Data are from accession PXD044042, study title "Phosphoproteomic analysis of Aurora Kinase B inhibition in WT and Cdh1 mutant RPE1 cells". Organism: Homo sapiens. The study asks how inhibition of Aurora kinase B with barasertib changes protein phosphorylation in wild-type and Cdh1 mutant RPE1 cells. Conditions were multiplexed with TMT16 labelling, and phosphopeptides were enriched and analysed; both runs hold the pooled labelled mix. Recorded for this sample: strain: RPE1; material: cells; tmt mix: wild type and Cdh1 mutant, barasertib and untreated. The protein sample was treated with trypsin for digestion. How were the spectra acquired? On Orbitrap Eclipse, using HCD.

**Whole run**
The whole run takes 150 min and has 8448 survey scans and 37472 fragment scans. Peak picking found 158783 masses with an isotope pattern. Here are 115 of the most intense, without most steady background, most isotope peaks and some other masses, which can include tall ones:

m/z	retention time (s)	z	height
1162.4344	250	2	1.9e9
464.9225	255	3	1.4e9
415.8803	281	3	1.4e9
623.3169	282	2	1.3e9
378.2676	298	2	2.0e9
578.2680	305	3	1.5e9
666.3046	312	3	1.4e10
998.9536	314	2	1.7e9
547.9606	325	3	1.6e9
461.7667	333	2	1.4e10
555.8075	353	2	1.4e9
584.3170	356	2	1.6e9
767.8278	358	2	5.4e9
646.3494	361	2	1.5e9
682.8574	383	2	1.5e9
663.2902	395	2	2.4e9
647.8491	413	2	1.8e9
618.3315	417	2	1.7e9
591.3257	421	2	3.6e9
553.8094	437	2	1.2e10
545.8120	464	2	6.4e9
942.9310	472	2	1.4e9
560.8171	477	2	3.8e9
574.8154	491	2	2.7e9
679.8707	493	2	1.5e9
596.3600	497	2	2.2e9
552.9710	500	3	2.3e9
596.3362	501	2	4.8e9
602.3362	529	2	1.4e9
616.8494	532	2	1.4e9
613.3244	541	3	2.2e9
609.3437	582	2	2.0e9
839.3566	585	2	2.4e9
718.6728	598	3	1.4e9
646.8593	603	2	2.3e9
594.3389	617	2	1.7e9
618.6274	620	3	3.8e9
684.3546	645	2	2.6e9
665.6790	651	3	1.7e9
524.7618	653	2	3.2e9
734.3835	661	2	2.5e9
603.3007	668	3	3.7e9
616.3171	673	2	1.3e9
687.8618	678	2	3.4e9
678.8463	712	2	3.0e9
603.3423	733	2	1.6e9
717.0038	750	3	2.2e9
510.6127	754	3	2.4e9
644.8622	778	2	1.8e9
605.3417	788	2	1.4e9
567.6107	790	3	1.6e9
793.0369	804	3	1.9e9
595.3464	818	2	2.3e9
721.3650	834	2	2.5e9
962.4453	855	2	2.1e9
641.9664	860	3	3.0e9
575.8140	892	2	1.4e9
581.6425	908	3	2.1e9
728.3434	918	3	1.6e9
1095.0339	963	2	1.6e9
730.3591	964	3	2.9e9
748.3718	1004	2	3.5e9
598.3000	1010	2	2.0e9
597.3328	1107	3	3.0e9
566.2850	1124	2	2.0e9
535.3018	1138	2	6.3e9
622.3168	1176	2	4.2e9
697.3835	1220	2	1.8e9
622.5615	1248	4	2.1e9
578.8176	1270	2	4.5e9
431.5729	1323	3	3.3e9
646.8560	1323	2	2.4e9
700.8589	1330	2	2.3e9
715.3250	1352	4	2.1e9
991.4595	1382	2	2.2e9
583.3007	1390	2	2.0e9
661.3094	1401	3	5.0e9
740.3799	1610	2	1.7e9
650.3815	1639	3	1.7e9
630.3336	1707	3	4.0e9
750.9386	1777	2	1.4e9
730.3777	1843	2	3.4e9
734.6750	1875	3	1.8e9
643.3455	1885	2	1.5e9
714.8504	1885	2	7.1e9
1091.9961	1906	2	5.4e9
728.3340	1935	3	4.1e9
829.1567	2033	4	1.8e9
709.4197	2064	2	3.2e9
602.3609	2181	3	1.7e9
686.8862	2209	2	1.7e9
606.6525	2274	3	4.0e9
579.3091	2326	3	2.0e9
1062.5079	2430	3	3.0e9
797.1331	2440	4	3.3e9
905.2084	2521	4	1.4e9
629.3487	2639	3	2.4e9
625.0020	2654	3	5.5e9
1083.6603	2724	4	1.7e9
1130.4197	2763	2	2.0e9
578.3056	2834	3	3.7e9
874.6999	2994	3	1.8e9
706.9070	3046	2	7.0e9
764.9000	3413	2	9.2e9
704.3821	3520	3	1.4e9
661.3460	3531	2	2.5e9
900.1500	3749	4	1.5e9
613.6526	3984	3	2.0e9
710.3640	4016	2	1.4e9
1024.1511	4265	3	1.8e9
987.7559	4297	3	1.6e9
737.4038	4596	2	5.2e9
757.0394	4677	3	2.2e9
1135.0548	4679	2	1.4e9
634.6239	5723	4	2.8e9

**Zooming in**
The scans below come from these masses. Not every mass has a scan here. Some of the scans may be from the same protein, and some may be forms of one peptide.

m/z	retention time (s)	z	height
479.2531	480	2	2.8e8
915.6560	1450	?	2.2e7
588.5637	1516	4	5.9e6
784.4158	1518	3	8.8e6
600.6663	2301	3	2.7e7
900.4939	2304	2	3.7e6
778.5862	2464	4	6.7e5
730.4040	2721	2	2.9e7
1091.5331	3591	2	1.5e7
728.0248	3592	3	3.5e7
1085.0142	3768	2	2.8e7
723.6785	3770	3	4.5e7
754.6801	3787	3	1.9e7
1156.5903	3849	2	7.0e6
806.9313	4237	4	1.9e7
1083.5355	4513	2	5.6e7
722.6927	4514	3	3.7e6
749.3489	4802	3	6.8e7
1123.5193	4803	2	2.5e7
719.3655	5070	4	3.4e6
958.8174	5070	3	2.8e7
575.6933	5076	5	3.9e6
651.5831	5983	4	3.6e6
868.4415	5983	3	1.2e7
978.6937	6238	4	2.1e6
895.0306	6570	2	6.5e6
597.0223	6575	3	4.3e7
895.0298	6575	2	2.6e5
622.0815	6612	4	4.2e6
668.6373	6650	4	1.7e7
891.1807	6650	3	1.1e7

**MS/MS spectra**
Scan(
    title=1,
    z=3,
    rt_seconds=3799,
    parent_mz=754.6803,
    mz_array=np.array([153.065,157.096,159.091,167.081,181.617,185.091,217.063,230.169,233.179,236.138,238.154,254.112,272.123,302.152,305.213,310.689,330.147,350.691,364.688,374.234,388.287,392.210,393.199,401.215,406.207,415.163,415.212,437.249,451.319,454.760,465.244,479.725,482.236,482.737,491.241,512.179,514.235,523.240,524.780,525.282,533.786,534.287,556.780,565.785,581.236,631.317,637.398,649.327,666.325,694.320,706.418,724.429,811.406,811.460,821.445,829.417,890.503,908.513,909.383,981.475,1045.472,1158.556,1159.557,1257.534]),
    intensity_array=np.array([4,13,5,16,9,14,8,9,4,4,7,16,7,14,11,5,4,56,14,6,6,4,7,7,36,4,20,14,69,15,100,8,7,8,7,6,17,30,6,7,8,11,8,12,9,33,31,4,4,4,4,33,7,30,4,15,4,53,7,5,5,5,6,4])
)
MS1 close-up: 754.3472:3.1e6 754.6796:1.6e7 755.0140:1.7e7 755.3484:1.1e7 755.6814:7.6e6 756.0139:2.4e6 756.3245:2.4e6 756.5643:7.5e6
Matched peaks: y1+ (451.319), y2+ (637.398), y3+ (724.429), y4+ (811.460), y5+ (908.513), y5++ (454.760), b1+ (465.244), y2-NH3++ (310.689), y3-H2O+ (706.418), y5-H2O+ (890.503), b3-H3PO4+ (631.317), b5-H3PO4+ (829.417), b5-H2O+ (909.383), a1+ (437.249), internal PS-CO (157.096), internal PS-H2O (167.081), internal PS (185.091), internal PSS-H2O (254.112), internal PSS (272.123), Imm-W (159.091), intact tag (305.213)
Putative peptide: [+304.2071]-C[+57.0215]PS[+79.9663]PTM[+15.9949]S[+79.9663]LPSSWK[+304.2071]
Match probability: 0.90
Competing matches: [+304.2071]-C[+57.0215]PSPT[+79.9663]M[+15.9949]S[+79.9663]LPSSWK[+304.2071], probability 0.10
From: Isoform 2 of Synaptopodin (SYNPO, Q8N3V7-2) (or a close relative)

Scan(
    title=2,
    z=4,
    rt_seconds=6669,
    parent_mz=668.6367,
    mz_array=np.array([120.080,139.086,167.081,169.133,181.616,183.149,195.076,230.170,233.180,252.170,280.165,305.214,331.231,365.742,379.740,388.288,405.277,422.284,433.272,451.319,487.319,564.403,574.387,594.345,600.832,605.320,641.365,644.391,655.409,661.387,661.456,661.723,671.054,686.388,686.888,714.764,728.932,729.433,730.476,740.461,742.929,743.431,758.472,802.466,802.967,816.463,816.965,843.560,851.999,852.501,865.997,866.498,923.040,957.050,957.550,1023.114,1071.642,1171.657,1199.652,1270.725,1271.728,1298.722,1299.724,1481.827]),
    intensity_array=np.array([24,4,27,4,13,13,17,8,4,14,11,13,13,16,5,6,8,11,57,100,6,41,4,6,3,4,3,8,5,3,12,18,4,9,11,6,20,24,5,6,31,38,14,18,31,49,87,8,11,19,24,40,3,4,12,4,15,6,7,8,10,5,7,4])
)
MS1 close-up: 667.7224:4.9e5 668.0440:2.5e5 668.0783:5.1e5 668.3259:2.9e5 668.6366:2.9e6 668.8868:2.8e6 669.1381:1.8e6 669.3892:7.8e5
Matched peaks: y1+ (451.319), y2+ (564.403), y3+ (661.456), y3++ (331.231), b1+ (433.272), b7++ (594.345), b9++ (686.388), b10++ (742.929), b11++ (816.463), b12++ (865.997), y4-H3PO4+ (730.476), y4-H3PO4++ (365.742), y5-H3PO4+ (843.560), y5-H3PO4++ (422.284), b14-H3PO4++ (957.050), a1+ (405.277), Imm-F (120.080), intact tag (305.214), b9++ M+1 (686.888), b10++ M+1 (743.431), b11++ M+1 (816.965), b12++ M+1 (866.498)
Putative peptide: [+304.2071]-QPPYQLRPSLFVLS[+79.9663]PIK[+304.2071]
Match probability: 0.99
Competing matches: -
From: Isoform 2 of Synaptopodin (SYNPO, Q8N3V7-2) (or a close relative)

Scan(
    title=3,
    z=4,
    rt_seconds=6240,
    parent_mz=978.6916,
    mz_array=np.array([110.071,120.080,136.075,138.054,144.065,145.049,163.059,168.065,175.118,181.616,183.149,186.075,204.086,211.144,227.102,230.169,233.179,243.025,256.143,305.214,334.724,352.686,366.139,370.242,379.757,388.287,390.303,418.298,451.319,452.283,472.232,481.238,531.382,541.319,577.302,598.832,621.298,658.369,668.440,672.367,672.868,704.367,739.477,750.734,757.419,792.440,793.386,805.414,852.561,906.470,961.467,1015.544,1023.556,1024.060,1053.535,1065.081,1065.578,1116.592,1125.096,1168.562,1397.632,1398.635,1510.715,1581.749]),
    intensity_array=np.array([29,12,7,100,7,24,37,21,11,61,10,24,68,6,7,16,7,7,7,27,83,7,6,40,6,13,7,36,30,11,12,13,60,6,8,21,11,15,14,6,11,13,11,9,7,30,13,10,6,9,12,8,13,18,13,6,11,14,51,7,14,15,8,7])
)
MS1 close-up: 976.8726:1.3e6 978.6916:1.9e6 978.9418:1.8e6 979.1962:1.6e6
Matched peaks: y1+ (175.118), b1+ (418.298), b2+ (531.382), b3+ (668.440), b3++ (334.724), b4+ (739.477), b4++ (370.242), b5+ (852.561), b8++ (541.319), b9++ (598.832), b10++ (672.367), b12++ (757.419), a1+ (390.303), ox HexNAc fragment (138.054), ox HexNAc fragment (144.065), ox HexNAc-2H2O (168.065), ox HexNAc-H2O (186.075), ox HexNAc (204.086), ox HexHexNAc (366.139), Y0++ (1023.556), Y1++ (1125.096), Imm-H (110.071), Imm-F (120.080), intact tag (305.214), b10++ M+1 (672.868), Y0++ M+1 (1024.060)
Putative peptide: [+304.2071]-LLHALGGDDFLGMLN[+1864.6342]R picked at isotope +1
Match probability: 0.90
Competing matches: -
From: Prenylcysteine oxidase 1 (PCYOX1, Q9UHG3)

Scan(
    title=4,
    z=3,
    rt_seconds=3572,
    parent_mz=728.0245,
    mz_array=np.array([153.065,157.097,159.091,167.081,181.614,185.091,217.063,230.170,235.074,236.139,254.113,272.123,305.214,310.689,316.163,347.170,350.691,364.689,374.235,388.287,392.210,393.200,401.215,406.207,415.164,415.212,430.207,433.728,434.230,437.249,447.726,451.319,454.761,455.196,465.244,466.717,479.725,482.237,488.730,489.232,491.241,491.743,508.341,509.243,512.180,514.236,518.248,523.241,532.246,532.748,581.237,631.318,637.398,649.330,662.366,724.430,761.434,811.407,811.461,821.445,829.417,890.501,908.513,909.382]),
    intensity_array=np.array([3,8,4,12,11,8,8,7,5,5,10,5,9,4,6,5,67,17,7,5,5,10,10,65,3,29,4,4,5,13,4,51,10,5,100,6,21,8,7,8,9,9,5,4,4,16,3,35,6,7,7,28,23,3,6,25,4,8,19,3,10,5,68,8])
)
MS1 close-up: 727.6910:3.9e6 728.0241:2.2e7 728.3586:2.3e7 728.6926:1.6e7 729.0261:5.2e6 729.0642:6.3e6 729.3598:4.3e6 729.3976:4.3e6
Relative to scan 1, the neutral mass is about 79.97 Da lighter. The peaks in common include that scan's b1+, y1+, y2+, y3+, y4+, y5+ and y5++.
Matched peaks: y1+ (451.319), y2+ (637.398), y3+ (724.430), y4+ (811.461), y5+ (908.513), y5++ (454.761), b1+ (465.244), y2-NH3++ (310.689), y5-H2O+ (890.501), b3-H3PO4+ (631.318), b5-H3PO4+ (829.417), b5-H2O+ (909.382), a1+ (437.249), internal PS-CO (157.097), internal PS-H2O (167.081), internal PS (185.091), internal M[+15.9949]S-H2O (217.063), internal M[+15.9949]S (235.074), internal PSS-H2O (254.113), internal PSS (272.123), Imm-W (159.091), intact tag (305.214)
Putative peptide: [+304.2071]-C[+57.0215]PS[+79.9663]PTM[+15.9949]SLPSSWK[+304.2071]
Match probability: 0.98
Competing matches: -
From: Isoform 2 of Synaptopodin (SYNPO, Q8N3V7-2) (or a close relative)

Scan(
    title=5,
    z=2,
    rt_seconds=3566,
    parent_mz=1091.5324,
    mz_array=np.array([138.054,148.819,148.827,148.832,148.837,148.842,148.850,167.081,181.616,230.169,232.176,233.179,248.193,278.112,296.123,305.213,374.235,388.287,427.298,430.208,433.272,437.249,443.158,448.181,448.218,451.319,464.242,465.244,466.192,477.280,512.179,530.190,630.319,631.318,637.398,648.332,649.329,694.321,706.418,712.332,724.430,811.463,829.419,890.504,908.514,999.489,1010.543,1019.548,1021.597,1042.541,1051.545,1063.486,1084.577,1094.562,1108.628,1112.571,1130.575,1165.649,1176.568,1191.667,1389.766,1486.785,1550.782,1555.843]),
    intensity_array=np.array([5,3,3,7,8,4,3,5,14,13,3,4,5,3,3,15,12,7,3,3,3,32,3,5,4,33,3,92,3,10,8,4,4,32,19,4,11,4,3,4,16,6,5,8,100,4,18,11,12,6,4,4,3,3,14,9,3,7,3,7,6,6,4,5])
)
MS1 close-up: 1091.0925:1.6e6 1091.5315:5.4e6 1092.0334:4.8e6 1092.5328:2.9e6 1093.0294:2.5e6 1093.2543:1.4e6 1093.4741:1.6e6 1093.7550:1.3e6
The same neutral mass as scan 4, in a different charge state and at about the same time. A modification may sit on another residue here, which would move the fragments between the two sites. Shared peaks include that scan's b1+, y1+, y2+, y3+, y4+ and y5+.
Matched peaks: y1+ (451.319), y2+ (637.398), y3+ (724.430), y4+ (811.463), y5+ (908.514), y6+ (1021.597), y7+ (1108.628), b1+ (465.244), b3+ (649.329), y3-H2O+ (706.418), y5-H2O+ (890.504), y8-CH4SO+ (1191.667), b3-H2O+ (631.318), b5-H3PO4+ (829.419), b7-H3PO4+ (1063.486), b8-H3PO4+ (1176.568), a1+ (437.249), precursor-H3PO4++ (1042.541), intact tag (305.213)
Putative peptide: [+304.2071]-C[+57.0215]PSPT[+79.9663]M[+15.9949]SLPSSWK[+304.2071]
Match probability: 0.65
Competing matches: [+304.2071]-C[+57.0215]PS[+79.9663]PTM[+15.9949]SLPSSWK[+304.2071], probability 0.30
From: Isoform 2 of Synaptopodin (SYNPO, Q8N3V7-2) (or a close relative)

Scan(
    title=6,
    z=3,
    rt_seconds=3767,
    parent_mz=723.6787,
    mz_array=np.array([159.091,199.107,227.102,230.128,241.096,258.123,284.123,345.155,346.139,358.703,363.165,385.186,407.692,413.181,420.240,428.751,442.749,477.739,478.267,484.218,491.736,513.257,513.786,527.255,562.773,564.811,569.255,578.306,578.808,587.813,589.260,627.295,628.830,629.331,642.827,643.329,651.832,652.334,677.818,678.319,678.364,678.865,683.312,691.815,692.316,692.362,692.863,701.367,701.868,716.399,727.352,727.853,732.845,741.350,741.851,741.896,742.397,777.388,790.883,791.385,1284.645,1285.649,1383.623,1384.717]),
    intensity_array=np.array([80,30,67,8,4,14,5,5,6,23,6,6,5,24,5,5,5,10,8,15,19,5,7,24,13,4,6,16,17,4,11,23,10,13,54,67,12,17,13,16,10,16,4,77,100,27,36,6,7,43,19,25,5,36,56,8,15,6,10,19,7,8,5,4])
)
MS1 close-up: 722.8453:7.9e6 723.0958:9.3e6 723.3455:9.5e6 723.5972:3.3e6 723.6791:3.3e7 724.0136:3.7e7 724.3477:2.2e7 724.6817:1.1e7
Matched peaks: y3+ (363.165), y5+ (589.260), b1+ (420.240), b4++ (407.692), b6++ (491.736), b7++ (527.255), b8++ (562.773), b9++ (627.295), b10++ (691.815), b11++ (741.350), b12++ (790.883), y3-H2O+ (345.155), b4-H3PO4+ (716.399), b4-H3PO4++ (358.703), b6-H3PO4++ (442.749), b7-H3PO4++ (478.267), b8-H3PO4++ (513.786), b9-H3PO4++ (578.306), b10-H3PO4+ (1284.645), b10-H3PO4++ (642.827), b11-H3PO4++ (692.362), b12-H3PO4++ (741.896), internal PE-CO (199.107), internal PE (227.102), internal WA-CO (230.128), internal WA (258.123), internal PEW (413.181), internal PEWA (484.218), internal PAAAEE (569.255), Imm-W (159.091), b9-H3PO4++ M+1 (578.808), b10-H3PO4++ M+1 (643.329), b10++ M+1 (692.316), b11-H3PO4++ M+1 (692.863), b11++ M+1 (741.851), b12-H3PO4++ M+1 (742.397), b10-H3PO4+ M+1 (1285.649)
Putative peptide: [+304.2071]-DRAS[+79.9663]PAAAEEVVPEWAS
Match probability: 0.99
Competing matches: -
From: Isoform 2 of Synaptopodin (SYNPO, Q8N3V7-2) (or a close relative)

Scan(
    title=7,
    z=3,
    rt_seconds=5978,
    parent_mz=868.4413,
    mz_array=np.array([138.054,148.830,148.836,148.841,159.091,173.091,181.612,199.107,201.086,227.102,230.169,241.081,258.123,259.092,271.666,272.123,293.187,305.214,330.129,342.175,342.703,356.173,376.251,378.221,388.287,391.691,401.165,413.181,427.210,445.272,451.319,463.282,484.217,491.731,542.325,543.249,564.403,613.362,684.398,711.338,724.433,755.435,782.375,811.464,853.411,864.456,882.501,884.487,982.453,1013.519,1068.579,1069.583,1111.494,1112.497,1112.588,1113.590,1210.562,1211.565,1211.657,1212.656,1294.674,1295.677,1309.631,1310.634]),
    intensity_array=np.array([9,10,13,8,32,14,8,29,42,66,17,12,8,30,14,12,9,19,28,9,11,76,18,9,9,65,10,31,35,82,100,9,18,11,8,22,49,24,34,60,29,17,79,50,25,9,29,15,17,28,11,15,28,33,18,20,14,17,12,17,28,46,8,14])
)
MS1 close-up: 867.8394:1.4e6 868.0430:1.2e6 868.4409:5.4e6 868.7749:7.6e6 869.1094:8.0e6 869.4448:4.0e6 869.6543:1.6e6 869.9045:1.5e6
Matched peaks: y1+ (451.319), y2+ (564.403), y3+ (724.433), y4+ (811.464), y5+ (882.501), y6+ (1068.579), y8+ (1294.674), b1+ (376.251), b2+ (543.249), b4+ (711.338), b5+ (782.375), b6+ (853.411), b7+ (982.453), b8+ (1111.494), b9+ (1210.562), b10+ (1309.631), b2-H3PO4+ (445.272), b3-H3PO4+ (542.325), b4-H3PO4+ (613.362), b5-H3PO4+ (684.398), b6-H3PO4+ (755.435), b8-H3PO4+ (1013.519), b9-H3PO4+ (1112.588), b10-H3PO4+ (1211.657), internal AE-CO (173.091), internal PE-CO (199.107), internal AE (201.086), internal PE (227.102), internal EE-H2O (241.081), internal WA (258.123), internal EE (259.092), internal AAE (272.123), internal AEE (330.129), internal AAEE (401.165), internal PEW (413.181), internal PEWA (484.217), Imm-W (159.091), intact tag (305.214), y6+ M+1 (1069.583), b8+ M+1 (1112.497), b9-H3PO4+ M+1 (1113.590), b9+ M+1 (1211.565)
Putative peptide: [+304.2071]-AS[+79.9663]PAAAEEVVPEWASC[+57.0215]LK[+304.2071]
Match probability: 0.99
Competing matches: -
From: Isoform 2 of Synaptopodin (SYNPO, Q8N3V7-2) (or a close relative)

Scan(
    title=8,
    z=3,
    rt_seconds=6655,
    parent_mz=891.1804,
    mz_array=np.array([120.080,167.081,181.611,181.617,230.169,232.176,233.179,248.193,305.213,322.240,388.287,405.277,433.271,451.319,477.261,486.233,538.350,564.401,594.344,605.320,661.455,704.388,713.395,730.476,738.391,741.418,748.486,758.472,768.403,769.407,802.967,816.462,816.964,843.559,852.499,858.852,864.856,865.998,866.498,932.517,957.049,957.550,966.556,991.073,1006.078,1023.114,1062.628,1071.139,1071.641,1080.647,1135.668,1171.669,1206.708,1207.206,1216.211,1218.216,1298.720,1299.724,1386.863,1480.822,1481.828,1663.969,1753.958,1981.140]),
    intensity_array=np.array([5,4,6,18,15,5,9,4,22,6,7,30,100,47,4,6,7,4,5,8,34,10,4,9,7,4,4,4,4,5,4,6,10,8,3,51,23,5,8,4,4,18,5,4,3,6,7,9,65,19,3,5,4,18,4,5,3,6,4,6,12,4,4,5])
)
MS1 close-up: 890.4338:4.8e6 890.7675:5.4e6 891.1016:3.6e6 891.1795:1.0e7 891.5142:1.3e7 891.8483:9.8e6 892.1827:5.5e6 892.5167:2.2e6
The same neutral mass as scan 2, in a different charge state and at about the same time. The peaks in common include scan 2's b1+, b7++, b11++, b12++, y1+, y2+ and y3+.
Matched peaks: y1+ (451.319), y2+ (564.401), y3+ (661.455), b1+ (433.271), b7++ (594.344), b11++ (816.462), b12++ (865.998), y4-H3PO4+ (730.476), y5-H3PO4+ (843.559), y10-H3PO4+ (1386.863), y16-H3PO4++ (1071.139), b14-H3PO4++ (957.049), a1+ (405.277), internal PPYQ (486.233), Imm-F (120.080), intact tag (305.213), b11++ M+1 (816.964), b12++ M+1 (866.498)
Putative peptide: [+304.2071]-QPPYQLRPSLFVLS[+79.9663]PIK[+304.2071]
Match probability: 0.95
Competing matches: -
From: Isoform 2 of Synaptopodin (SYNPO, Q8N3V7-2) (or a close relative)

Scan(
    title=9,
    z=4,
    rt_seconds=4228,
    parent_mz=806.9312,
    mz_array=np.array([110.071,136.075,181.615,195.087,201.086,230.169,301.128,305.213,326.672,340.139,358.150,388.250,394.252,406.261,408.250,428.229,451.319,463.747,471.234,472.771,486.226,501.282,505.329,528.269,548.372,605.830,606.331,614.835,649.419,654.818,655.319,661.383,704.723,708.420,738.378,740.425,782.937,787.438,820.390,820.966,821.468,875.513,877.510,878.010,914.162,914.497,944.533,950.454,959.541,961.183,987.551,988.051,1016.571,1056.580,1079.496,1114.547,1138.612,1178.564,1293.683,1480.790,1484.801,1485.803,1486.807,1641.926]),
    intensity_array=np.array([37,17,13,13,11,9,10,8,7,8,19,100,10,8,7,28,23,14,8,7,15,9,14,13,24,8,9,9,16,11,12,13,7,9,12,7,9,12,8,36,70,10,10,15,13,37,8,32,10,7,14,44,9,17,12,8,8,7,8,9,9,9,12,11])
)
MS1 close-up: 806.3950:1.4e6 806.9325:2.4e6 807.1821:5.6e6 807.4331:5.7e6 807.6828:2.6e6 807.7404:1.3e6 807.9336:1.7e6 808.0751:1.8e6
Matched peaks: y1+ (451.319), y3+ (649.419), y5+ (875.513), y12++ (820.966), y13++ (877.510), y15++ (987.551), b1+ (486.226), b7+ (1114.547), b9++ (654.818), b5-H3PO4+ (740.425), b5-H2O+ (820.390), b7-H3PO4+ (1016.571), b9-H3PO4++ (605.830), b11-H3PO4+ (1486.807), internal YHG (358.150), internal LYHG (471.234), Imm-H (110.071), Imm-Y (136.075), intact tag (305.213), b9-H3PO4++ M+1 (606.331), b9++ M+1 (655.319), y12++ M+1 (821.468), y13++ M+1 (878.010)
Putative peptide: [+304.2071]-T[+79.9663]PPASLYHGYLPENGVLRPEPTK[+304.2071]
Match probability: 0.90
Competing matches: -
From: Isoform 2 of Synaptopodin (SYNPO, Q8N3V7-2) (or a close relative)

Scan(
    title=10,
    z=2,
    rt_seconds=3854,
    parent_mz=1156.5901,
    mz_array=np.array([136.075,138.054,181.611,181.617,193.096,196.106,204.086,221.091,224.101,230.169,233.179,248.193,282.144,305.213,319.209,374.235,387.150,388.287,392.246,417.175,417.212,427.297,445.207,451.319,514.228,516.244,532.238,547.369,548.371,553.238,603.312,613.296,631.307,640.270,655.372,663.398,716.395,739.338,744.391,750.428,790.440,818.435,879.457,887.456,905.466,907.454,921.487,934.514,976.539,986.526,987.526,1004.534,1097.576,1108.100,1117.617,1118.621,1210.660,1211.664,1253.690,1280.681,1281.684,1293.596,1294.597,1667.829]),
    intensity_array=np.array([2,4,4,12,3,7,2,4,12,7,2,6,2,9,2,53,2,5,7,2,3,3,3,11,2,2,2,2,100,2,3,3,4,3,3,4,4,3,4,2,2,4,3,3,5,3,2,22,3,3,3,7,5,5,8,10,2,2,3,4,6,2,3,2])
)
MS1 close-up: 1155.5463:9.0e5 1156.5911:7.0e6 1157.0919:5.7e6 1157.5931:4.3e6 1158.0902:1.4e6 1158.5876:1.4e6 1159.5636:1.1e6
Matched peaks: y1+ (451.319), y2+ (548.371), y3+ (663.398), y4+ (750.428), y6+ (934.514), y7+ (1097.576), y8+ (1210.660), y9++ (655.372), b5-H3PO4+ (818.435), b6-H3PO4+ (905.466), b7-H3PO4+ (1004.534), b8-H3PO4+ (1117.617), b9-H3PO4+ (1280.681), internal PPS (282.144), internal PSSD (387.150), internal PPSY (445.207), internal PPSYS (532.238), internal PPSYSV (631.307), Imm-Y (136.075), intact tag (305.213), b8-H3PO4+ M+1 (1118.621), y8+ M+1 (1211.664), b9-H3PO4+ M+1 (1281.684)
Putative peptide: [+304.2071]-S[+79.9663]PPSYSVLYPSSDPK[+304.2071]
Match probability: 0.40
Competing matches: [+304.2071]-SPPSYS[+79.9663]VLYPSSDPK[+304.2071], probability 0.30; [+304.2071]-SPPS[+79.9663]YSVLYPSSDPK[+304.2071], probability 0.30
From: Isoform 2 of Synaptopodin (SYNPO, Q8N3V7-2) (or a close relative)

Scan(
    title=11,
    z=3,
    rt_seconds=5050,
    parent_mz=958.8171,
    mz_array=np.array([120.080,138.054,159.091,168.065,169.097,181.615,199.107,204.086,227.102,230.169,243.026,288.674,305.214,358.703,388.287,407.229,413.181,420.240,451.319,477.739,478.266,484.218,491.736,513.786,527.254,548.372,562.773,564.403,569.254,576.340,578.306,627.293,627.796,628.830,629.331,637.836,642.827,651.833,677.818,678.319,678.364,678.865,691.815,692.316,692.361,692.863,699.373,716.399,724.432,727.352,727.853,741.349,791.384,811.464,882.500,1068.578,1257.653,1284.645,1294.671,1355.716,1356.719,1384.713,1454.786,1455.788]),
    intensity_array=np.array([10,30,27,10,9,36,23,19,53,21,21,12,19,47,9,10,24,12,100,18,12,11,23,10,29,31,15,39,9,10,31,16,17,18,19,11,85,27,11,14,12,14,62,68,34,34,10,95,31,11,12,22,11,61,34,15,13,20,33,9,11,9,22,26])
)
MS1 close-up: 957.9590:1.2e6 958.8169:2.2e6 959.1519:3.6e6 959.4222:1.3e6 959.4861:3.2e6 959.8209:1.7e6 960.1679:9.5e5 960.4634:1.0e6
Compared with scan 7, this peptide measures about 271.13 Da heavier. The peaks in common include scan 7's y1+, y2+, y3+, y4+, y5+, y6+ and y8+.
Matched peaks: y1+ (451.319), y2+ (564.403), y3+ (724.432), y4+ (811.464), y5+ (882.500), y6+ (1068.578), y8+ (1294.671), b1+ (420.240), b2+ (576.340), b2++ (288.674), b6++ (491.736), b7++ (527.254), b8++ (562.773), b9++ (627.293), b10++ (691.815), b11++ (741.349), b4-H3PO4+ (716.399), b4-H3PO4++ (358.703), b5-H3PO4++ (407.229), b7-H3PO4++ (478.266), b8-H3PO4++ (513.786), b9-H3PO4++ (578.306), b10-H3PO4+ (1284.645), b10-H3PO4++ (642.827), b11-H3PO4++ (692.361), internal PA (169.097), internal PE-CO (199.107), internal PE (227.102), internal PEW (413.181), internal PEWA (484.218), internal PAAAEE (569.254), Imm-W (159.091), intact tag (305.214), b9++ M+1 (627.796), b10++ M+1 (692.316), b11-H3PO4++ M+1 (692.863)
Putative peptide: [+304.2071]-DRAS[+79.9663]PAAAEEVVPEWASC[+57.0215]LK[+304.2071]
Match probability: 0.99
Competing matches: -
From: Isoform 2 of Synaptopodin (SYNPO, Q8N3V7-2) (or a close relative)

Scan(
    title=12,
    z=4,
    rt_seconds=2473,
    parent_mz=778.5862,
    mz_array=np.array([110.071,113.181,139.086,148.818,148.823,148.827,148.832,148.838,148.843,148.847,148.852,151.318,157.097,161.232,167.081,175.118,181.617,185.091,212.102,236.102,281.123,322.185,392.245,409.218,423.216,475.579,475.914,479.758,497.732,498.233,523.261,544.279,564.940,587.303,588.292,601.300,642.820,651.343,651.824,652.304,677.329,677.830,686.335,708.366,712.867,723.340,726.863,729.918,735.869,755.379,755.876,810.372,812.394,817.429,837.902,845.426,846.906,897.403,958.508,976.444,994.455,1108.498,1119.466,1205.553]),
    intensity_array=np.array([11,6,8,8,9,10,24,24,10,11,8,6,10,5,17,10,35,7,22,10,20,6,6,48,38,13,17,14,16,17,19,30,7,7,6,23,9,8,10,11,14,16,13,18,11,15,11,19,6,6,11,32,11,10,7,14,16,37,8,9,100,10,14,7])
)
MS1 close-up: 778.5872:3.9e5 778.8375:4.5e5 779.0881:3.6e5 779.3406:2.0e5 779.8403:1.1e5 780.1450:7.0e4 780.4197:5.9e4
Matched peaks: y1+ (175.118), y2+ (322.185), y3+ (409.218), y4+ (523.261), y5+ (652.304), y6+ (723.340), y7+ (810.372), y8+ (897.403), y9+ (994.455), y9++ (497.732), y10+ (1108.498), y11+ (1205.553), b1+ (392.245), b3+ (651.343), b4+ (708.366), b5+ (845.426), b5++ (423.216), b6+ (958.508), b6++ (479.758), b7++ (544.279), b8++ (601.300), b9++ (651.824), y9-H2O+ (976.444), b9-H2O++ (642.820), b10-H3PO4++ (686.335), b11-H3PO4++ (735.869), a5+ (817.429), internal VG (157.097), internal PS-H2O (167.081), internal PS (185.091), internal PN (212.102), Imm-H (110.071), y9++ M+1 (498.233)
Putative peptide: [+304.2071]-SVC[+57.0215]GHLENTS[+79.9663]VGNS[+79.9663]PNPSSAENSFR
Match probability: 0.70
Competing matches: [+304.2071]-SVC[+57.0215]GHLENT[+79.9663]SVGNS[+79.9663]PNPSSAENSFR, probability 0.25
From: GRAM domain-containing protein 2B (GRAMD2B, Q96HH9)

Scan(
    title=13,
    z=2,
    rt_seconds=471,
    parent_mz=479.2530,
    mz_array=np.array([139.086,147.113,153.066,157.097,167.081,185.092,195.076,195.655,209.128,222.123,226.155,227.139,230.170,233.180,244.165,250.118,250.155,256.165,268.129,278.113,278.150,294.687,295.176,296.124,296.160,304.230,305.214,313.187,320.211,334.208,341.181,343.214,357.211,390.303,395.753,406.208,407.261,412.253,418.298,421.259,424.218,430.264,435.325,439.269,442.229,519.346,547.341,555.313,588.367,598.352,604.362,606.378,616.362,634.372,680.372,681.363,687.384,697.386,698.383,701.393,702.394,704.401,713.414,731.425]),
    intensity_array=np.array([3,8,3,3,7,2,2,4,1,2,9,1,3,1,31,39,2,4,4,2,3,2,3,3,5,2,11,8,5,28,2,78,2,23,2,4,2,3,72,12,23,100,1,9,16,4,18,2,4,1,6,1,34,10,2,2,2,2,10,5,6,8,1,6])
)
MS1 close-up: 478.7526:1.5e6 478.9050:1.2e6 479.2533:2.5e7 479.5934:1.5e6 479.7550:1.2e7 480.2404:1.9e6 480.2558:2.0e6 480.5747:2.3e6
Matched peaks: no ion series assigned
Putative peptide: none found

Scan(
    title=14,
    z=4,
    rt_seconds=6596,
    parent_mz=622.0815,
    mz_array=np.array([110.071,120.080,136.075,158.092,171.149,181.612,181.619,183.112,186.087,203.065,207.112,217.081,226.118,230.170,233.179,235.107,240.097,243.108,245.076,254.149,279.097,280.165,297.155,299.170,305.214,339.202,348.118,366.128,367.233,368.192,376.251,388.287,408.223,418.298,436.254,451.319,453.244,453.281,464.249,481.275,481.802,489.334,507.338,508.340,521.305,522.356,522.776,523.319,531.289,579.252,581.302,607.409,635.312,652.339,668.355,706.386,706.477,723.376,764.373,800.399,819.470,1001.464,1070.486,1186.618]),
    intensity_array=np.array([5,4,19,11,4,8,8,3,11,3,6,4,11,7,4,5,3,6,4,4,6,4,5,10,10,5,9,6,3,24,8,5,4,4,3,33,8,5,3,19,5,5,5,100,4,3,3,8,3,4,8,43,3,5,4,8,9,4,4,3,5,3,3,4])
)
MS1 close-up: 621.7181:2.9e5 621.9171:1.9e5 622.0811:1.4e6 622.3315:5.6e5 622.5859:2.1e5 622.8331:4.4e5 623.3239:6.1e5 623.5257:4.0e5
Matched peaks: no ion series assigned
Putative peptide: no peptide assigned

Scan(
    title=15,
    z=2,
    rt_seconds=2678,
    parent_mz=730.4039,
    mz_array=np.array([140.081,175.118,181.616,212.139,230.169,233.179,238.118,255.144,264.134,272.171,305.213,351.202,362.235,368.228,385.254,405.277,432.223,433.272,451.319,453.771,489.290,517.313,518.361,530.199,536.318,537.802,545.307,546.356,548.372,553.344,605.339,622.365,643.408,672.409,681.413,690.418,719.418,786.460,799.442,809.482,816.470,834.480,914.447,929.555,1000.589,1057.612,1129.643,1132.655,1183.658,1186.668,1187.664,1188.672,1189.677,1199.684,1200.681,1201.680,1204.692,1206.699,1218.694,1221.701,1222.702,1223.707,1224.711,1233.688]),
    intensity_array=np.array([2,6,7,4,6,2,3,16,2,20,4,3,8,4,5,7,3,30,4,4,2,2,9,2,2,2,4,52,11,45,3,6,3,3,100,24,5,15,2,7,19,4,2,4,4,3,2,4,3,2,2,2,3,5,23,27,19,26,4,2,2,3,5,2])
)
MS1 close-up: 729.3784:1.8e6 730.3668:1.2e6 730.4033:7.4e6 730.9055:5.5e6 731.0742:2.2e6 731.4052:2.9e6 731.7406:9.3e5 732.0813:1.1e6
Matched peaks: y1+ (175.118), y2+ (272.171), y3+ (385.254), y5+ (553.344), y8+ (914.447), b1+ (362.235), b2+ (433.272), b3+ (546.356), b4+ (643.408), y2-NH3+ (255.144), y3-NH3+ (368.228), y5-NH3+ (536.318), y6-H3PO4+ (622.365), y7-H3PO4+ (719.418), y8-H3PO4+ (816.470), y9-H3PO4+ (929.555), y10-H3PO4+ (1000.589), b6-H3PO4+ (809.482), a2+ (405.277), a3+ (518.361), precursor-H3PO4++ (681.413), internal PPS[+79.9663]PA (530.199), intact tag (305.213)
Putative peptide: [+304.2071]-GALPPS[+79.9663]PALPR
Match probability: 0.99
Competing matches: -
From: Isoform 2 of Synaptopodin (SYNPO, Q8N3V7-2) (or a close relative)

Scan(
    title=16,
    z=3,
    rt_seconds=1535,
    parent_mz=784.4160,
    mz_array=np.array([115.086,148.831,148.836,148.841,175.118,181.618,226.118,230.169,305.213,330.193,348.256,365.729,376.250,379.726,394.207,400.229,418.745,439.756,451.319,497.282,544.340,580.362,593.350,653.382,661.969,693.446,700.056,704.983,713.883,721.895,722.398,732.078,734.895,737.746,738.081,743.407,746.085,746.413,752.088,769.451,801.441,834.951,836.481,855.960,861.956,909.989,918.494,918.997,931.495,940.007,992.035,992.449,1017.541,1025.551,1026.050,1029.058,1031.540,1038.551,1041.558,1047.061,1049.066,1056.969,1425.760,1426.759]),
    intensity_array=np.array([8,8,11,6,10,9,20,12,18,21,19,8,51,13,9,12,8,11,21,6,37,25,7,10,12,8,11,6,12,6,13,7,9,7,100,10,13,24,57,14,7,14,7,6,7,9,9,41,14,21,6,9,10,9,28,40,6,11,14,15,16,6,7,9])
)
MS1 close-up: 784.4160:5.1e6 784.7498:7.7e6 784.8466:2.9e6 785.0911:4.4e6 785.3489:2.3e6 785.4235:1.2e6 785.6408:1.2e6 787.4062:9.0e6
Matched peaks: y1+ (175.118), y3+ (400.229), y5+ (653.382), b1+ (376.250), b3+ (544.340), b5+ (769.451), y6-H3PO4+ (722.398), y7-H3PO4++ (439.756), a1+ (348.256), intact tag (305.213)
Putative peptide: [+304.2071]-APAPQPPSLPDRS[+79.9663]PRPQR
Match probability: 0.90
Competing matches: -
From: Isoform 2 of Synaptopodin (SYNPO, Q8N3V7-2) (or a close relative)

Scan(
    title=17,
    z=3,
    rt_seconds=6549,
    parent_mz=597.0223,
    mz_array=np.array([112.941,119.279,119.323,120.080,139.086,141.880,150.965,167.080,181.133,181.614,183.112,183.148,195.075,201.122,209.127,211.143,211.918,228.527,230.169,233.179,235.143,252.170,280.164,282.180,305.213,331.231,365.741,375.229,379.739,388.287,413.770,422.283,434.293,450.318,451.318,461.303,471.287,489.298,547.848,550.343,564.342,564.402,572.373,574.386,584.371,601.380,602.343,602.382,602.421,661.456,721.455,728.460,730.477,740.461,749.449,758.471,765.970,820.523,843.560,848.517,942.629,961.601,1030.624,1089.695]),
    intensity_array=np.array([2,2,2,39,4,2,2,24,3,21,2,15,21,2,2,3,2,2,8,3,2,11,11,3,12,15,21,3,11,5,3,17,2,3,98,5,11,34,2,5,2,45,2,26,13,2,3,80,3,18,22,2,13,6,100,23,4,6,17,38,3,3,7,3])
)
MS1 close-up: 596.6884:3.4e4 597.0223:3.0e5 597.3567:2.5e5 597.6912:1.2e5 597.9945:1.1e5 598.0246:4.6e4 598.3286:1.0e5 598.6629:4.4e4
Relative to scan 2, the neutral mass is about 882.47 Da lighter. Recurring here: that scan's y1+, y2+, y3+ and y3++.
Matched peaks: y1+ (451.318), y2+ (564.402), y3+ (661.456), y3++ (331.231), b2+ (489.298), b3+ (602.382), b4+ (749.449), b5+ (848.517), b6+ (961.601), y1-NH3+ (434.293), y4-H3PO4+ (730.477), y4-H3PO4++ (365.741), y5-H3PO4+ (843.560), y5-H3PO4++ (422.283), y6-H3PO4+ (942.629), y7-H3PO4+ (1089.695), b2-H2O+ (471.287), b3-H2O+ (584.371), b7-H3PO4+ (1030.624), a2+ (461.303), a3+ (574.386), a4+ (721.455), a5+ (820.523), internal SL-H2O (183.112), internal PI-CO (183.148), internal SL (201.122), internal PI (211.143), Imm-F (120.080), intact tag (305.213)
Putative peptide: [+304.2071]-PSLFVLS[+79.9663]PIK[+304.2071]
Match probability: 0.99
Competing matches: -
From: Isoform 2 of Synaptopodin (SYNPO, Q8N3V7-2) (or a close relative)

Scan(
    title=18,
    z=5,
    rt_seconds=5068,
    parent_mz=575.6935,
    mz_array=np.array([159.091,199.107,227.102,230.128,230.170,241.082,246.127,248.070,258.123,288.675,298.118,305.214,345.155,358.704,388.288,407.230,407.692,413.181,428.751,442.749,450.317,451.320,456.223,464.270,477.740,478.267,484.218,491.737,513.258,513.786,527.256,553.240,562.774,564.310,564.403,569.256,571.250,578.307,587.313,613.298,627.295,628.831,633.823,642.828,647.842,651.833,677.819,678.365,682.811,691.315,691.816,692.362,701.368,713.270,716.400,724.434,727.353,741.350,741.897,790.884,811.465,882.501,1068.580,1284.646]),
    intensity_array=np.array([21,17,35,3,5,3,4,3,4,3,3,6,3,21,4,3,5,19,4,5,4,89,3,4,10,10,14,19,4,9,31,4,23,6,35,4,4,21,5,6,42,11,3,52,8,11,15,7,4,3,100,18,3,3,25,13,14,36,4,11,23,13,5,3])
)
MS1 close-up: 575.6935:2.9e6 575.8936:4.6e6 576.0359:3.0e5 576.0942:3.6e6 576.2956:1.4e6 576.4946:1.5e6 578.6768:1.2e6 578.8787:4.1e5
The same neutral mass as scan 11, in a different charge state and at about the same time. The peaks in common include that scan's b10++, b11++, y1+, y2+, y3+, y4+, y5+ and y6+.
Matched peaks: y1+ (451.320), y2+ (564.403), y3+ (724.434), y4+ (811.465), y5+ (882.501), y6+ (1068.580), y8++ (647.842), b2++ (288.675), b4++ (407.692), b5++ (456.223), b6++ (491.737), b7++ (527.256), b8++ (562.774), b9++ (627.295), b10++ (691.816), b11++ (741.350), b12++ (790.884), b4-H3PO4+ (716.400), b4-H3PO4++ (358.704), b5-H3PO4++ (407.230), b6-H3PO4++ (442.749), b7-H3PO4++ (478.267), b8-H3PO4++ (513.786), b9-H3PO4++ (578.307), b10-H3PO4+ (1284.646), b10-H3PO4++ (642.828), b10-H2O++ (682.811), b11-H3PO4++ (692.362), b12-H3PO4++ (741.897), internal PE-CO (199.107), internal PE (227.102), internal WA-CO (230.128), internal SC[+57.0215] (248.070), internal WA (258.123), internal WAS (345.155), internal PEW (413.181), internal PEWA (484.218), internal PAAAEE (569.256), internal PEWAS (571.250), Imm-W (159.091), intact tag (305.214)
Putative peptide: [+304.2071]-DRAS[+79.9663]PAAAEEVVPEWASC[+57.0215]LK[+304.2071]
Match probability: 0.99
Competing matches: -
From: Isoform 2 of Synaptopodin (SYNPO, Q8N3V7-2) (or a close relative)

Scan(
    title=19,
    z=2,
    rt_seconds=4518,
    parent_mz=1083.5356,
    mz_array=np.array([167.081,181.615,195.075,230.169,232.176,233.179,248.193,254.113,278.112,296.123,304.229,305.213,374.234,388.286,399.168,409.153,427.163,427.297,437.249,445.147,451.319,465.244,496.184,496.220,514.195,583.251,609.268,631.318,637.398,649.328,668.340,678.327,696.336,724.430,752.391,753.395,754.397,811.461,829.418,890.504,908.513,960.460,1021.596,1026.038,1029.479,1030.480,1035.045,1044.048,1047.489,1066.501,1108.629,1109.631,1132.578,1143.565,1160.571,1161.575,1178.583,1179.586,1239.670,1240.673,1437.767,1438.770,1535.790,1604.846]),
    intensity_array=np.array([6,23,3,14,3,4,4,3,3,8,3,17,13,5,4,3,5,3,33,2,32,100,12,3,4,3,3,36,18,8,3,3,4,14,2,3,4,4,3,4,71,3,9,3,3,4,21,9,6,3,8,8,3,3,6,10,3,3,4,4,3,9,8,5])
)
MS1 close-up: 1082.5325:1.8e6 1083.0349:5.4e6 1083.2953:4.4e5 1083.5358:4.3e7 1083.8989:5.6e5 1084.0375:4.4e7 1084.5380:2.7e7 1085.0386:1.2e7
Relative to scan 4, this peptide measures about 16.00 Da lighter. Recurring here: that scan's b1+, y1+, y2+, y3+, y4+ and y5+.
Matched peaks: y1+ (451.319), y2+ (637.398), y3+ (724.430), y4+ (811.461), y5+ (908.513), y6+ (1021.596), y7+ (1108.629), y8+ (1239.670), y10+ (1437.767), b1+ (465.244), y5-H2O+ (890.504), b3-H3PO4+ (631.318), b5-H3PO4+ (829.418), b6-H3PO4+ (960.460), b7-H3PO4+ (1047.489), b8-H3PO4+ (1160.571), a1+ (437.249), intact tag (305.213), y7+ M+1 (1109.631), y8+ M+1 (1240.673)
Putative peptide: [+304.2071]-C[+57.0215]PS[+79.9663]PTMSLPSSWK[+304.2071]
Match probability: 0.95
Competing matches: [+304.2071]-C[+57.0215]PSPT[+79.9663]MSLPSSWK[+304.2071], probability 0.05
From: Isoform 2 of Synaptopodin (SYNPO, Q8N3V7-2) (or a close relative)

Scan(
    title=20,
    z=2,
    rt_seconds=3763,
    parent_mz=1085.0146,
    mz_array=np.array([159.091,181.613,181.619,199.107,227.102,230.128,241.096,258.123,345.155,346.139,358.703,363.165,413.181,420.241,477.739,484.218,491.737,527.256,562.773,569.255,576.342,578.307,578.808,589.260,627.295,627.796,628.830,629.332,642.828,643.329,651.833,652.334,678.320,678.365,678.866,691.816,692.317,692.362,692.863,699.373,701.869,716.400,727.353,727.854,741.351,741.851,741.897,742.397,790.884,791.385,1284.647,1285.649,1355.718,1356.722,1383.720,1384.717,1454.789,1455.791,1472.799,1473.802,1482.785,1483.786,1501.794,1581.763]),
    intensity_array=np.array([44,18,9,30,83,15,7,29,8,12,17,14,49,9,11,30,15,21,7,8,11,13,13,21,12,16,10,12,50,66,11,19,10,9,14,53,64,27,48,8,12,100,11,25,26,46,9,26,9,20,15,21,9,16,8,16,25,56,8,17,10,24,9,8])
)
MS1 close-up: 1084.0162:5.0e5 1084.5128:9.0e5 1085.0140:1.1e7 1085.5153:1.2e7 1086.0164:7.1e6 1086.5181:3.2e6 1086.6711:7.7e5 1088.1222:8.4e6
Same neutral mass as scan 6, at another charge and at about the same time. Recurring here: that scan's b1+, b8++, b9++, b10++, b11++, b12++, y3+ and y5+.
Matched peaks: y3+ (363.165), y5+ (589.260), b1+ (420.241), b2+ (576.342), b8++ (562.773), b9++ (627.295), b10++ (691.816), b11++ (741.351), b12++ (790.884), y3-H2O+ (345.155), b4-H3PO4+ (716.400), b9-H3PO4++ (578.307), b10-H3PO4+ (1284.647), b10-H3PO4++ (642.828), b11-H3PO4+ (1383.720), b11-H3PO4++ (692.362), b12-H3PO4+ (1482.785), b12-H3PO4++ (741.897), internal PEW (413.181), internal PEWA (484.218), internal PAAAEE (569.255), Imm-W (159.091), b9-H3PO4++ M+1 (578.808), b9++ M+1 (627.796), b10-H3PO4++ M+1 (643.329), b10++ M+1 (692.317), b11++ M+1 (741.851), b10-H3PO4+ M+1 (1285.649)
Putative peptide: [+304.2071]-DRAS[+79.9663]PAAAEEVVPEWAS
Match probability: 0.99
Competing matches: -
From: Isoform 2 of Synaptopodin (SYNPO, Q8N3V7-2) (or a close relative)

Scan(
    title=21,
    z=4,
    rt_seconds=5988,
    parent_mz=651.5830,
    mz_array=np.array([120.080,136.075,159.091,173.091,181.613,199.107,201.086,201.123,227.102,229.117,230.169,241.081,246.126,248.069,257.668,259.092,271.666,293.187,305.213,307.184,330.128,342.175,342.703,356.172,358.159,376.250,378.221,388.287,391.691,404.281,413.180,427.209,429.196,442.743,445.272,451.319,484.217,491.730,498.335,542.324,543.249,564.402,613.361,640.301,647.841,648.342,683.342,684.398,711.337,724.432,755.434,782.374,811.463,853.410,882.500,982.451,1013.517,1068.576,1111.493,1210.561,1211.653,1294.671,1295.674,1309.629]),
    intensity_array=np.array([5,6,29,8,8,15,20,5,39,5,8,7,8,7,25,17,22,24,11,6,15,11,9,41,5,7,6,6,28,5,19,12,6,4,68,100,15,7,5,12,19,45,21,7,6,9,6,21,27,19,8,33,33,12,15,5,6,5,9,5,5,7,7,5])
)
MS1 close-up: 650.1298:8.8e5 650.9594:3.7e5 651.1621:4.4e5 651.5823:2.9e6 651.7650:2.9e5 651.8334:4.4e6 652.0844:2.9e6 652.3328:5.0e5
Same neutral mass as scan 7, at another charge and at about the same time. Shared peaks include scan 7's b10+, y1+, y2+, y3+, y4+, y5+, y6+ and y8+.
Matched peaks: y1+ (451.319), y2+ (564.402), y3+ (724.432), y4+ (811.463), y5+ (882.500), y6+ (1068.576), y8+ (1294.671), y8++ (647.841), b1+ (376.250), b2+ (543.249), b3+ (640.301), b4+ (711.337), b5+ (782.374), b6+ (853.410), b7+ (982.451), b8+ (1111.493), b9+ (1210.561), b10+ (1309.629), b2-H3PO4+ (445.272), b3-H3PO4+ (542.324), b4-H3PO4+ (613.361), b5-H3PO4+ (684.398), b6-H3PO4+ (755.434), b8-H3PO4+ (1013.517), b10-H3PO4+ (1211.653), a4+ (683.342), internal AE-CO (173.091), internal PE-CO (199.107), internal AE (201.086), internal EV-CO (201.123), internal PE (227.102), internal EV (229.117), internal EE-H2O (241.081), internal SC[+57.0215] (248.069), internal EE (259.092), internal AEE (330.128), internal EEV (358.159), internal PEW (413.180), internal AEEV (429.196), internal PEWA (484.217), Imm-W (159.091), intact tag (305.213), y8++ M+1 (648.342), y8+ M+1 (1295.674)
Putative peptide: [+304.2071]-AS[+79.9663]PAAAEEVVPEWASC[+57.0215]LK[+304.2071]
Match probability: 0.99
Competing matches: -
From: Isoform 2 of Synaptopodin (SYNPO, Q8N3V7-2) (or a close relative)

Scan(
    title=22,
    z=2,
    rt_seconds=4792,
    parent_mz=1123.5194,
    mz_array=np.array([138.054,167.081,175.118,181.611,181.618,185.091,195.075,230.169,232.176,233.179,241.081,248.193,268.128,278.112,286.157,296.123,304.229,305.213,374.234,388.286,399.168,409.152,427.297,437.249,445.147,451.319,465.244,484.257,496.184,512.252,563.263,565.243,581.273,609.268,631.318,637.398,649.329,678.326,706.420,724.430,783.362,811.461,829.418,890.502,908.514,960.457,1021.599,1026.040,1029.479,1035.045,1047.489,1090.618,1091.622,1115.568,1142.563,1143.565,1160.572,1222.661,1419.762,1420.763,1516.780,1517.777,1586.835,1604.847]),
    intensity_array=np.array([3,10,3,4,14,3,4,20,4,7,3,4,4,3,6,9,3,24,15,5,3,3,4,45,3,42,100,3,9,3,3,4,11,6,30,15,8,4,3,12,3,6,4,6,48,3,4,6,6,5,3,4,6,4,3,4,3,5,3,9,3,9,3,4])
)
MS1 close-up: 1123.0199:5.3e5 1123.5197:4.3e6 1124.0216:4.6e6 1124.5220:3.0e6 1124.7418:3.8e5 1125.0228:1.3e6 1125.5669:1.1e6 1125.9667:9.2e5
Compared with scan 19, the neutral mass is about 79.97 Da heavier. The peaks in common include that scan's b1+, y1+, y2+, y3+, y4+, y5+ and y6+.
Matched peaks: y1+ (451.319), y2+ (637.398), y3+ (724.430), y4+ (811.461), y5+ (908.514), y6+ (1021.599), b1+ (465.244), y3-H2O+ (706.420), y5-H2O+ (890.502), y7-H3PO4+ (1090.618), y10-H3PO4+ (1419.762), b3-H3PO4+ (631.318), b5-H3PO4+ (829.418), b6-H3PO4+ (960.457), a1+ (437.249), internal PS-H2O (167.081), internal PS (185.091), intact tag (305.213)
Putative peptide: [+304.2071]-C[+57.0215]PS[+79.9663]PTMS[+79.9663]LPSSWK[+304.2071]
Match probability: 0.85
Competing matches: [+304.2071]-C[+57.0215]PSPT[+79.9663]MS[+79.9663]LPSSWK[+304.2071], probability 0.10
From: Isoform 2 of Synaptopodin (SYNPO, Q8N3V7-2) (or a close relative)

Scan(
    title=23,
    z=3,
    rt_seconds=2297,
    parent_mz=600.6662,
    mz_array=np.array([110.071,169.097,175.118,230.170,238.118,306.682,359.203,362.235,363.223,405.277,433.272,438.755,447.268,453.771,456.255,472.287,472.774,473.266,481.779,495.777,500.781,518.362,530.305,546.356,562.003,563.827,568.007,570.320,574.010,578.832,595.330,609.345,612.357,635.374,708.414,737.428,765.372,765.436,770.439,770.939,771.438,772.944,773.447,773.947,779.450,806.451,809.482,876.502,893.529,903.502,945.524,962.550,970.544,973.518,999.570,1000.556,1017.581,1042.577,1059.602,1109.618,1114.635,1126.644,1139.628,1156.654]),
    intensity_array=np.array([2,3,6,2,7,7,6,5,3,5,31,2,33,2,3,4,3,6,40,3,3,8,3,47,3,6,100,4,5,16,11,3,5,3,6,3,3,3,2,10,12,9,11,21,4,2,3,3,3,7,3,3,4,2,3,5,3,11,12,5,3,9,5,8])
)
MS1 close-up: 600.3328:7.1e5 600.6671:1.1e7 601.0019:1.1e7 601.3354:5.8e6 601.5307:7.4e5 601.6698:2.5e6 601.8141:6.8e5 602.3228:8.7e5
Relative to scan 15, the neutral mass is about 340.18 Da heavier. The peaks in common include that scan's b1+, b2+, b3+ and y1+. Moved by the same mass: scan 15's y2+ to 612.357 (y5+ here), y5+ to 893.529 (y8+ here).
Matched peaks: y1+ (175.118), y3+ (359.203), y5+ (612.357), y5++ (306.682), y6++ (363.223), y8+ (893.529), y8++ (447.268), b1+ (362.235), b2+ (433.272), b3+ (546.356), y5-NH3+ (595.330), y6-NH3+ (708.414), y7-NH3+ (779.450), y8-NH3+ (876.502), y8-NH3++ (438.755), y9-H3PO4+ (962.550), y9-H3PO4++ (481.779), y10-H3PO4+ (1059.602), y10-H3PO4++ (530.305), y11-H3PO4+ (1156.654), y11-H3PO4++ (578.832), y12-H3PO4++ (635.374), b6-H3PO4+ (809.482), a2+ (405.277), a3+ (518.362), precursor-H3PO4+++ (568.007), internal PA (169.097)
Putative peptide: [+304.2071]-GALPPS[+79.9663]PALPRPSR
Match probability: 0.99
Competing matches: -
From: Isoform 2 of Synaptopodin (SYNPO, Q8N3V7-2) (or a close relative)

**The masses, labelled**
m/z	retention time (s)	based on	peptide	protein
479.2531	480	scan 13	unknown	-
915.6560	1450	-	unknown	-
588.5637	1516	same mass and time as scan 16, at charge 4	[+304.2071]-APAPQPPSLPDRS[+79.9663]PRPQR	SYNPO (or a close relative)
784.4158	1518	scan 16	[+304.2071]-APAPQPPSLPDRS[+79.9663]PRPQR	SYNPO (or a close relative)
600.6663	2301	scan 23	[+304.2071]-GALPPS[+79.9663]PALPRPSR	SYNPO (or a close relative)
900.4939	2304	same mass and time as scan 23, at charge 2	[+304.2071]-GALPPS[+79.9663]PALPRPSR	SYNPO (or a close relative)
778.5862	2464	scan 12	[+304.2071]-SVC[+57.0215]GHLENTS[+79.9663]VGNS[+79.9663]PNPSSAENSFR (site uncertain)	GRAMD2B
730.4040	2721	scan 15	[+304.2071]-GALPPS[+79.9663]PALPR	SYNPO (or a close relative)
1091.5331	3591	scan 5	[+304.2071]-C[+57.0215]PSPT[+79.9663]M[+15.9949]SLPSSWK[+304.2071] (site uncertain)	SYNPO (or a close relative)
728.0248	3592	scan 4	[+304.2071]-C[+57.0215]PS[+79.9663]PTM[+15.9949]SLPSSWK[+304.2071]	SYNPO (or a close relative)
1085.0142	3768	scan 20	[+304.2071]-DRAS[+79.9663]PAAAEEVVPEWAS	SYNPO (or a close relative)
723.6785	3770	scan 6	[+304.2071]-DRAS[+79.9663]PAAAEEVVPEWAS	SYNPO (or a close relative)
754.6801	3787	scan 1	[+304.2071]-C[+57.0215]PS[+79.9663]PTM[+15.9949]S[+79.9663]LPSSWK[+304.2071] (site uncertain)	SYNPO (or a close relative)
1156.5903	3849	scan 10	[+304.2071]-S[+79.9663]PPSYSVLYPSSDPK[+304.2071] (site uncertain)	SYNPO (or a close relative)
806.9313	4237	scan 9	[+304.2071]-T[+79.9663]PPASLYHGYLPENGVLRPEPTK[+304.2071]	SYNPO (or a close relative)
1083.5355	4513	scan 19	[+304.2071]-C[+57.0215]PS[+79.9663]PTMSLPSSWK[+304.2071] (site uncertain)	SYNPO (or a close relative)
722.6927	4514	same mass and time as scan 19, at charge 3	[+304.2071]-C[+57.0215]PS[+79.9663]PTMSLPSSWK[+304.2071] (site uncertain)	SYNPO (or a close relative)
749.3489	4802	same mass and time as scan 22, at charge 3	[+304.2071]-C[+57.0215]PS[+79.9663]PTMS[+79.9663]LPSSWK[+304.2071] (site uncertain)	SYNPO (or a close relative)
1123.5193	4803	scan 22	[+304.2071]-C[+57.0215]PS[+79.9663]PTMS[+79.9663]LPSSWK[+304.2071] (site uncertain)	SYNPO (or a close relative)
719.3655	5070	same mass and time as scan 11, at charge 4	[+304.2071]-DRAS[+79.9663]PAAAEEVVPEWASC[+57.0215]LK[+304.2071]	SYNPO (or a close relative)
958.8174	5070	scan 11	[+304.2071]-DRAS[+79.9663]PAAAEEVVPEWASC[+57.0215]LK[+304.2071]	SYNPO (or a close relative)
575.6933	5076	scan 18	[+304.2071]-DRAS[+79.9663]PAAAEEVVPEWASC[+57.0215]LK[+304.2071]	SYNPO (or a close relative)
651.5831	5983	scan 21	[+304.2071]-AS[+79.9663]PAAAEEVVPEWASC[+57.0215]LK[+304.2071]	SYNPO (or a close relative)
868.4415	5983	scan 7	[+304.2071]-AS[+79.9663]PAAAEEVVPEWASC[+57.0215]LK[+304.2071]	SYNPO (or a close relative)
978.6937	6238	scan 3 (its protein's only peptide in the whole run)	[+304.2071]-LLHALGGDDFLGMLN[+1864.6342]R picked at isotope +1	PCYOX1 (rests on one peptide)
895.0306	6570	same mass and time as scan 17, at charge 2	[+304.2071]-PSLFVLS[+79.9663]PIK[+304.2071]	SYNPO (or a close relative)
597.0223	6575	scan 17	[+304.2071]-PSLFVLS[+79.9663]PIK[+304.2071]	SYNPO (or a close relative)
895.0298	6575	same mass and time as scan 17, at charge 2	[+304.2071]-PSLFVLS[+79.9663]PIK[+304.2071]	SYNPO (or a close relative)
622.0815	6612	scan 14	unknown	-
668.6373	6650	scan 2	[+304.2071]-QPPYQLRPSLFVLS[+79.9663]PIK[+304.2071]	SYNPO (or a close relative)
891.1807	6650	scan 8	[+304.2071]-QPPYQLRPSLFVLS[+79.9663]PIK[+304.2071]	SYNPO (or a close relative)

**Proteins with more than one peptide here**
- Scans 1, 2, 4, 5, 6, 7, 8, 9, 10, 11, 15, 16, 17, 18, 19, 20, 21, 22 and 23: 11 peptides of Isoform 2 of Synaptopodin (SYNPO, Q8N3V7-2). These scans cover residues 269-286, 336-350, 438-457, 508-520, 539-578 and 605-618 of its 903 residues. Each could also come from a close relative.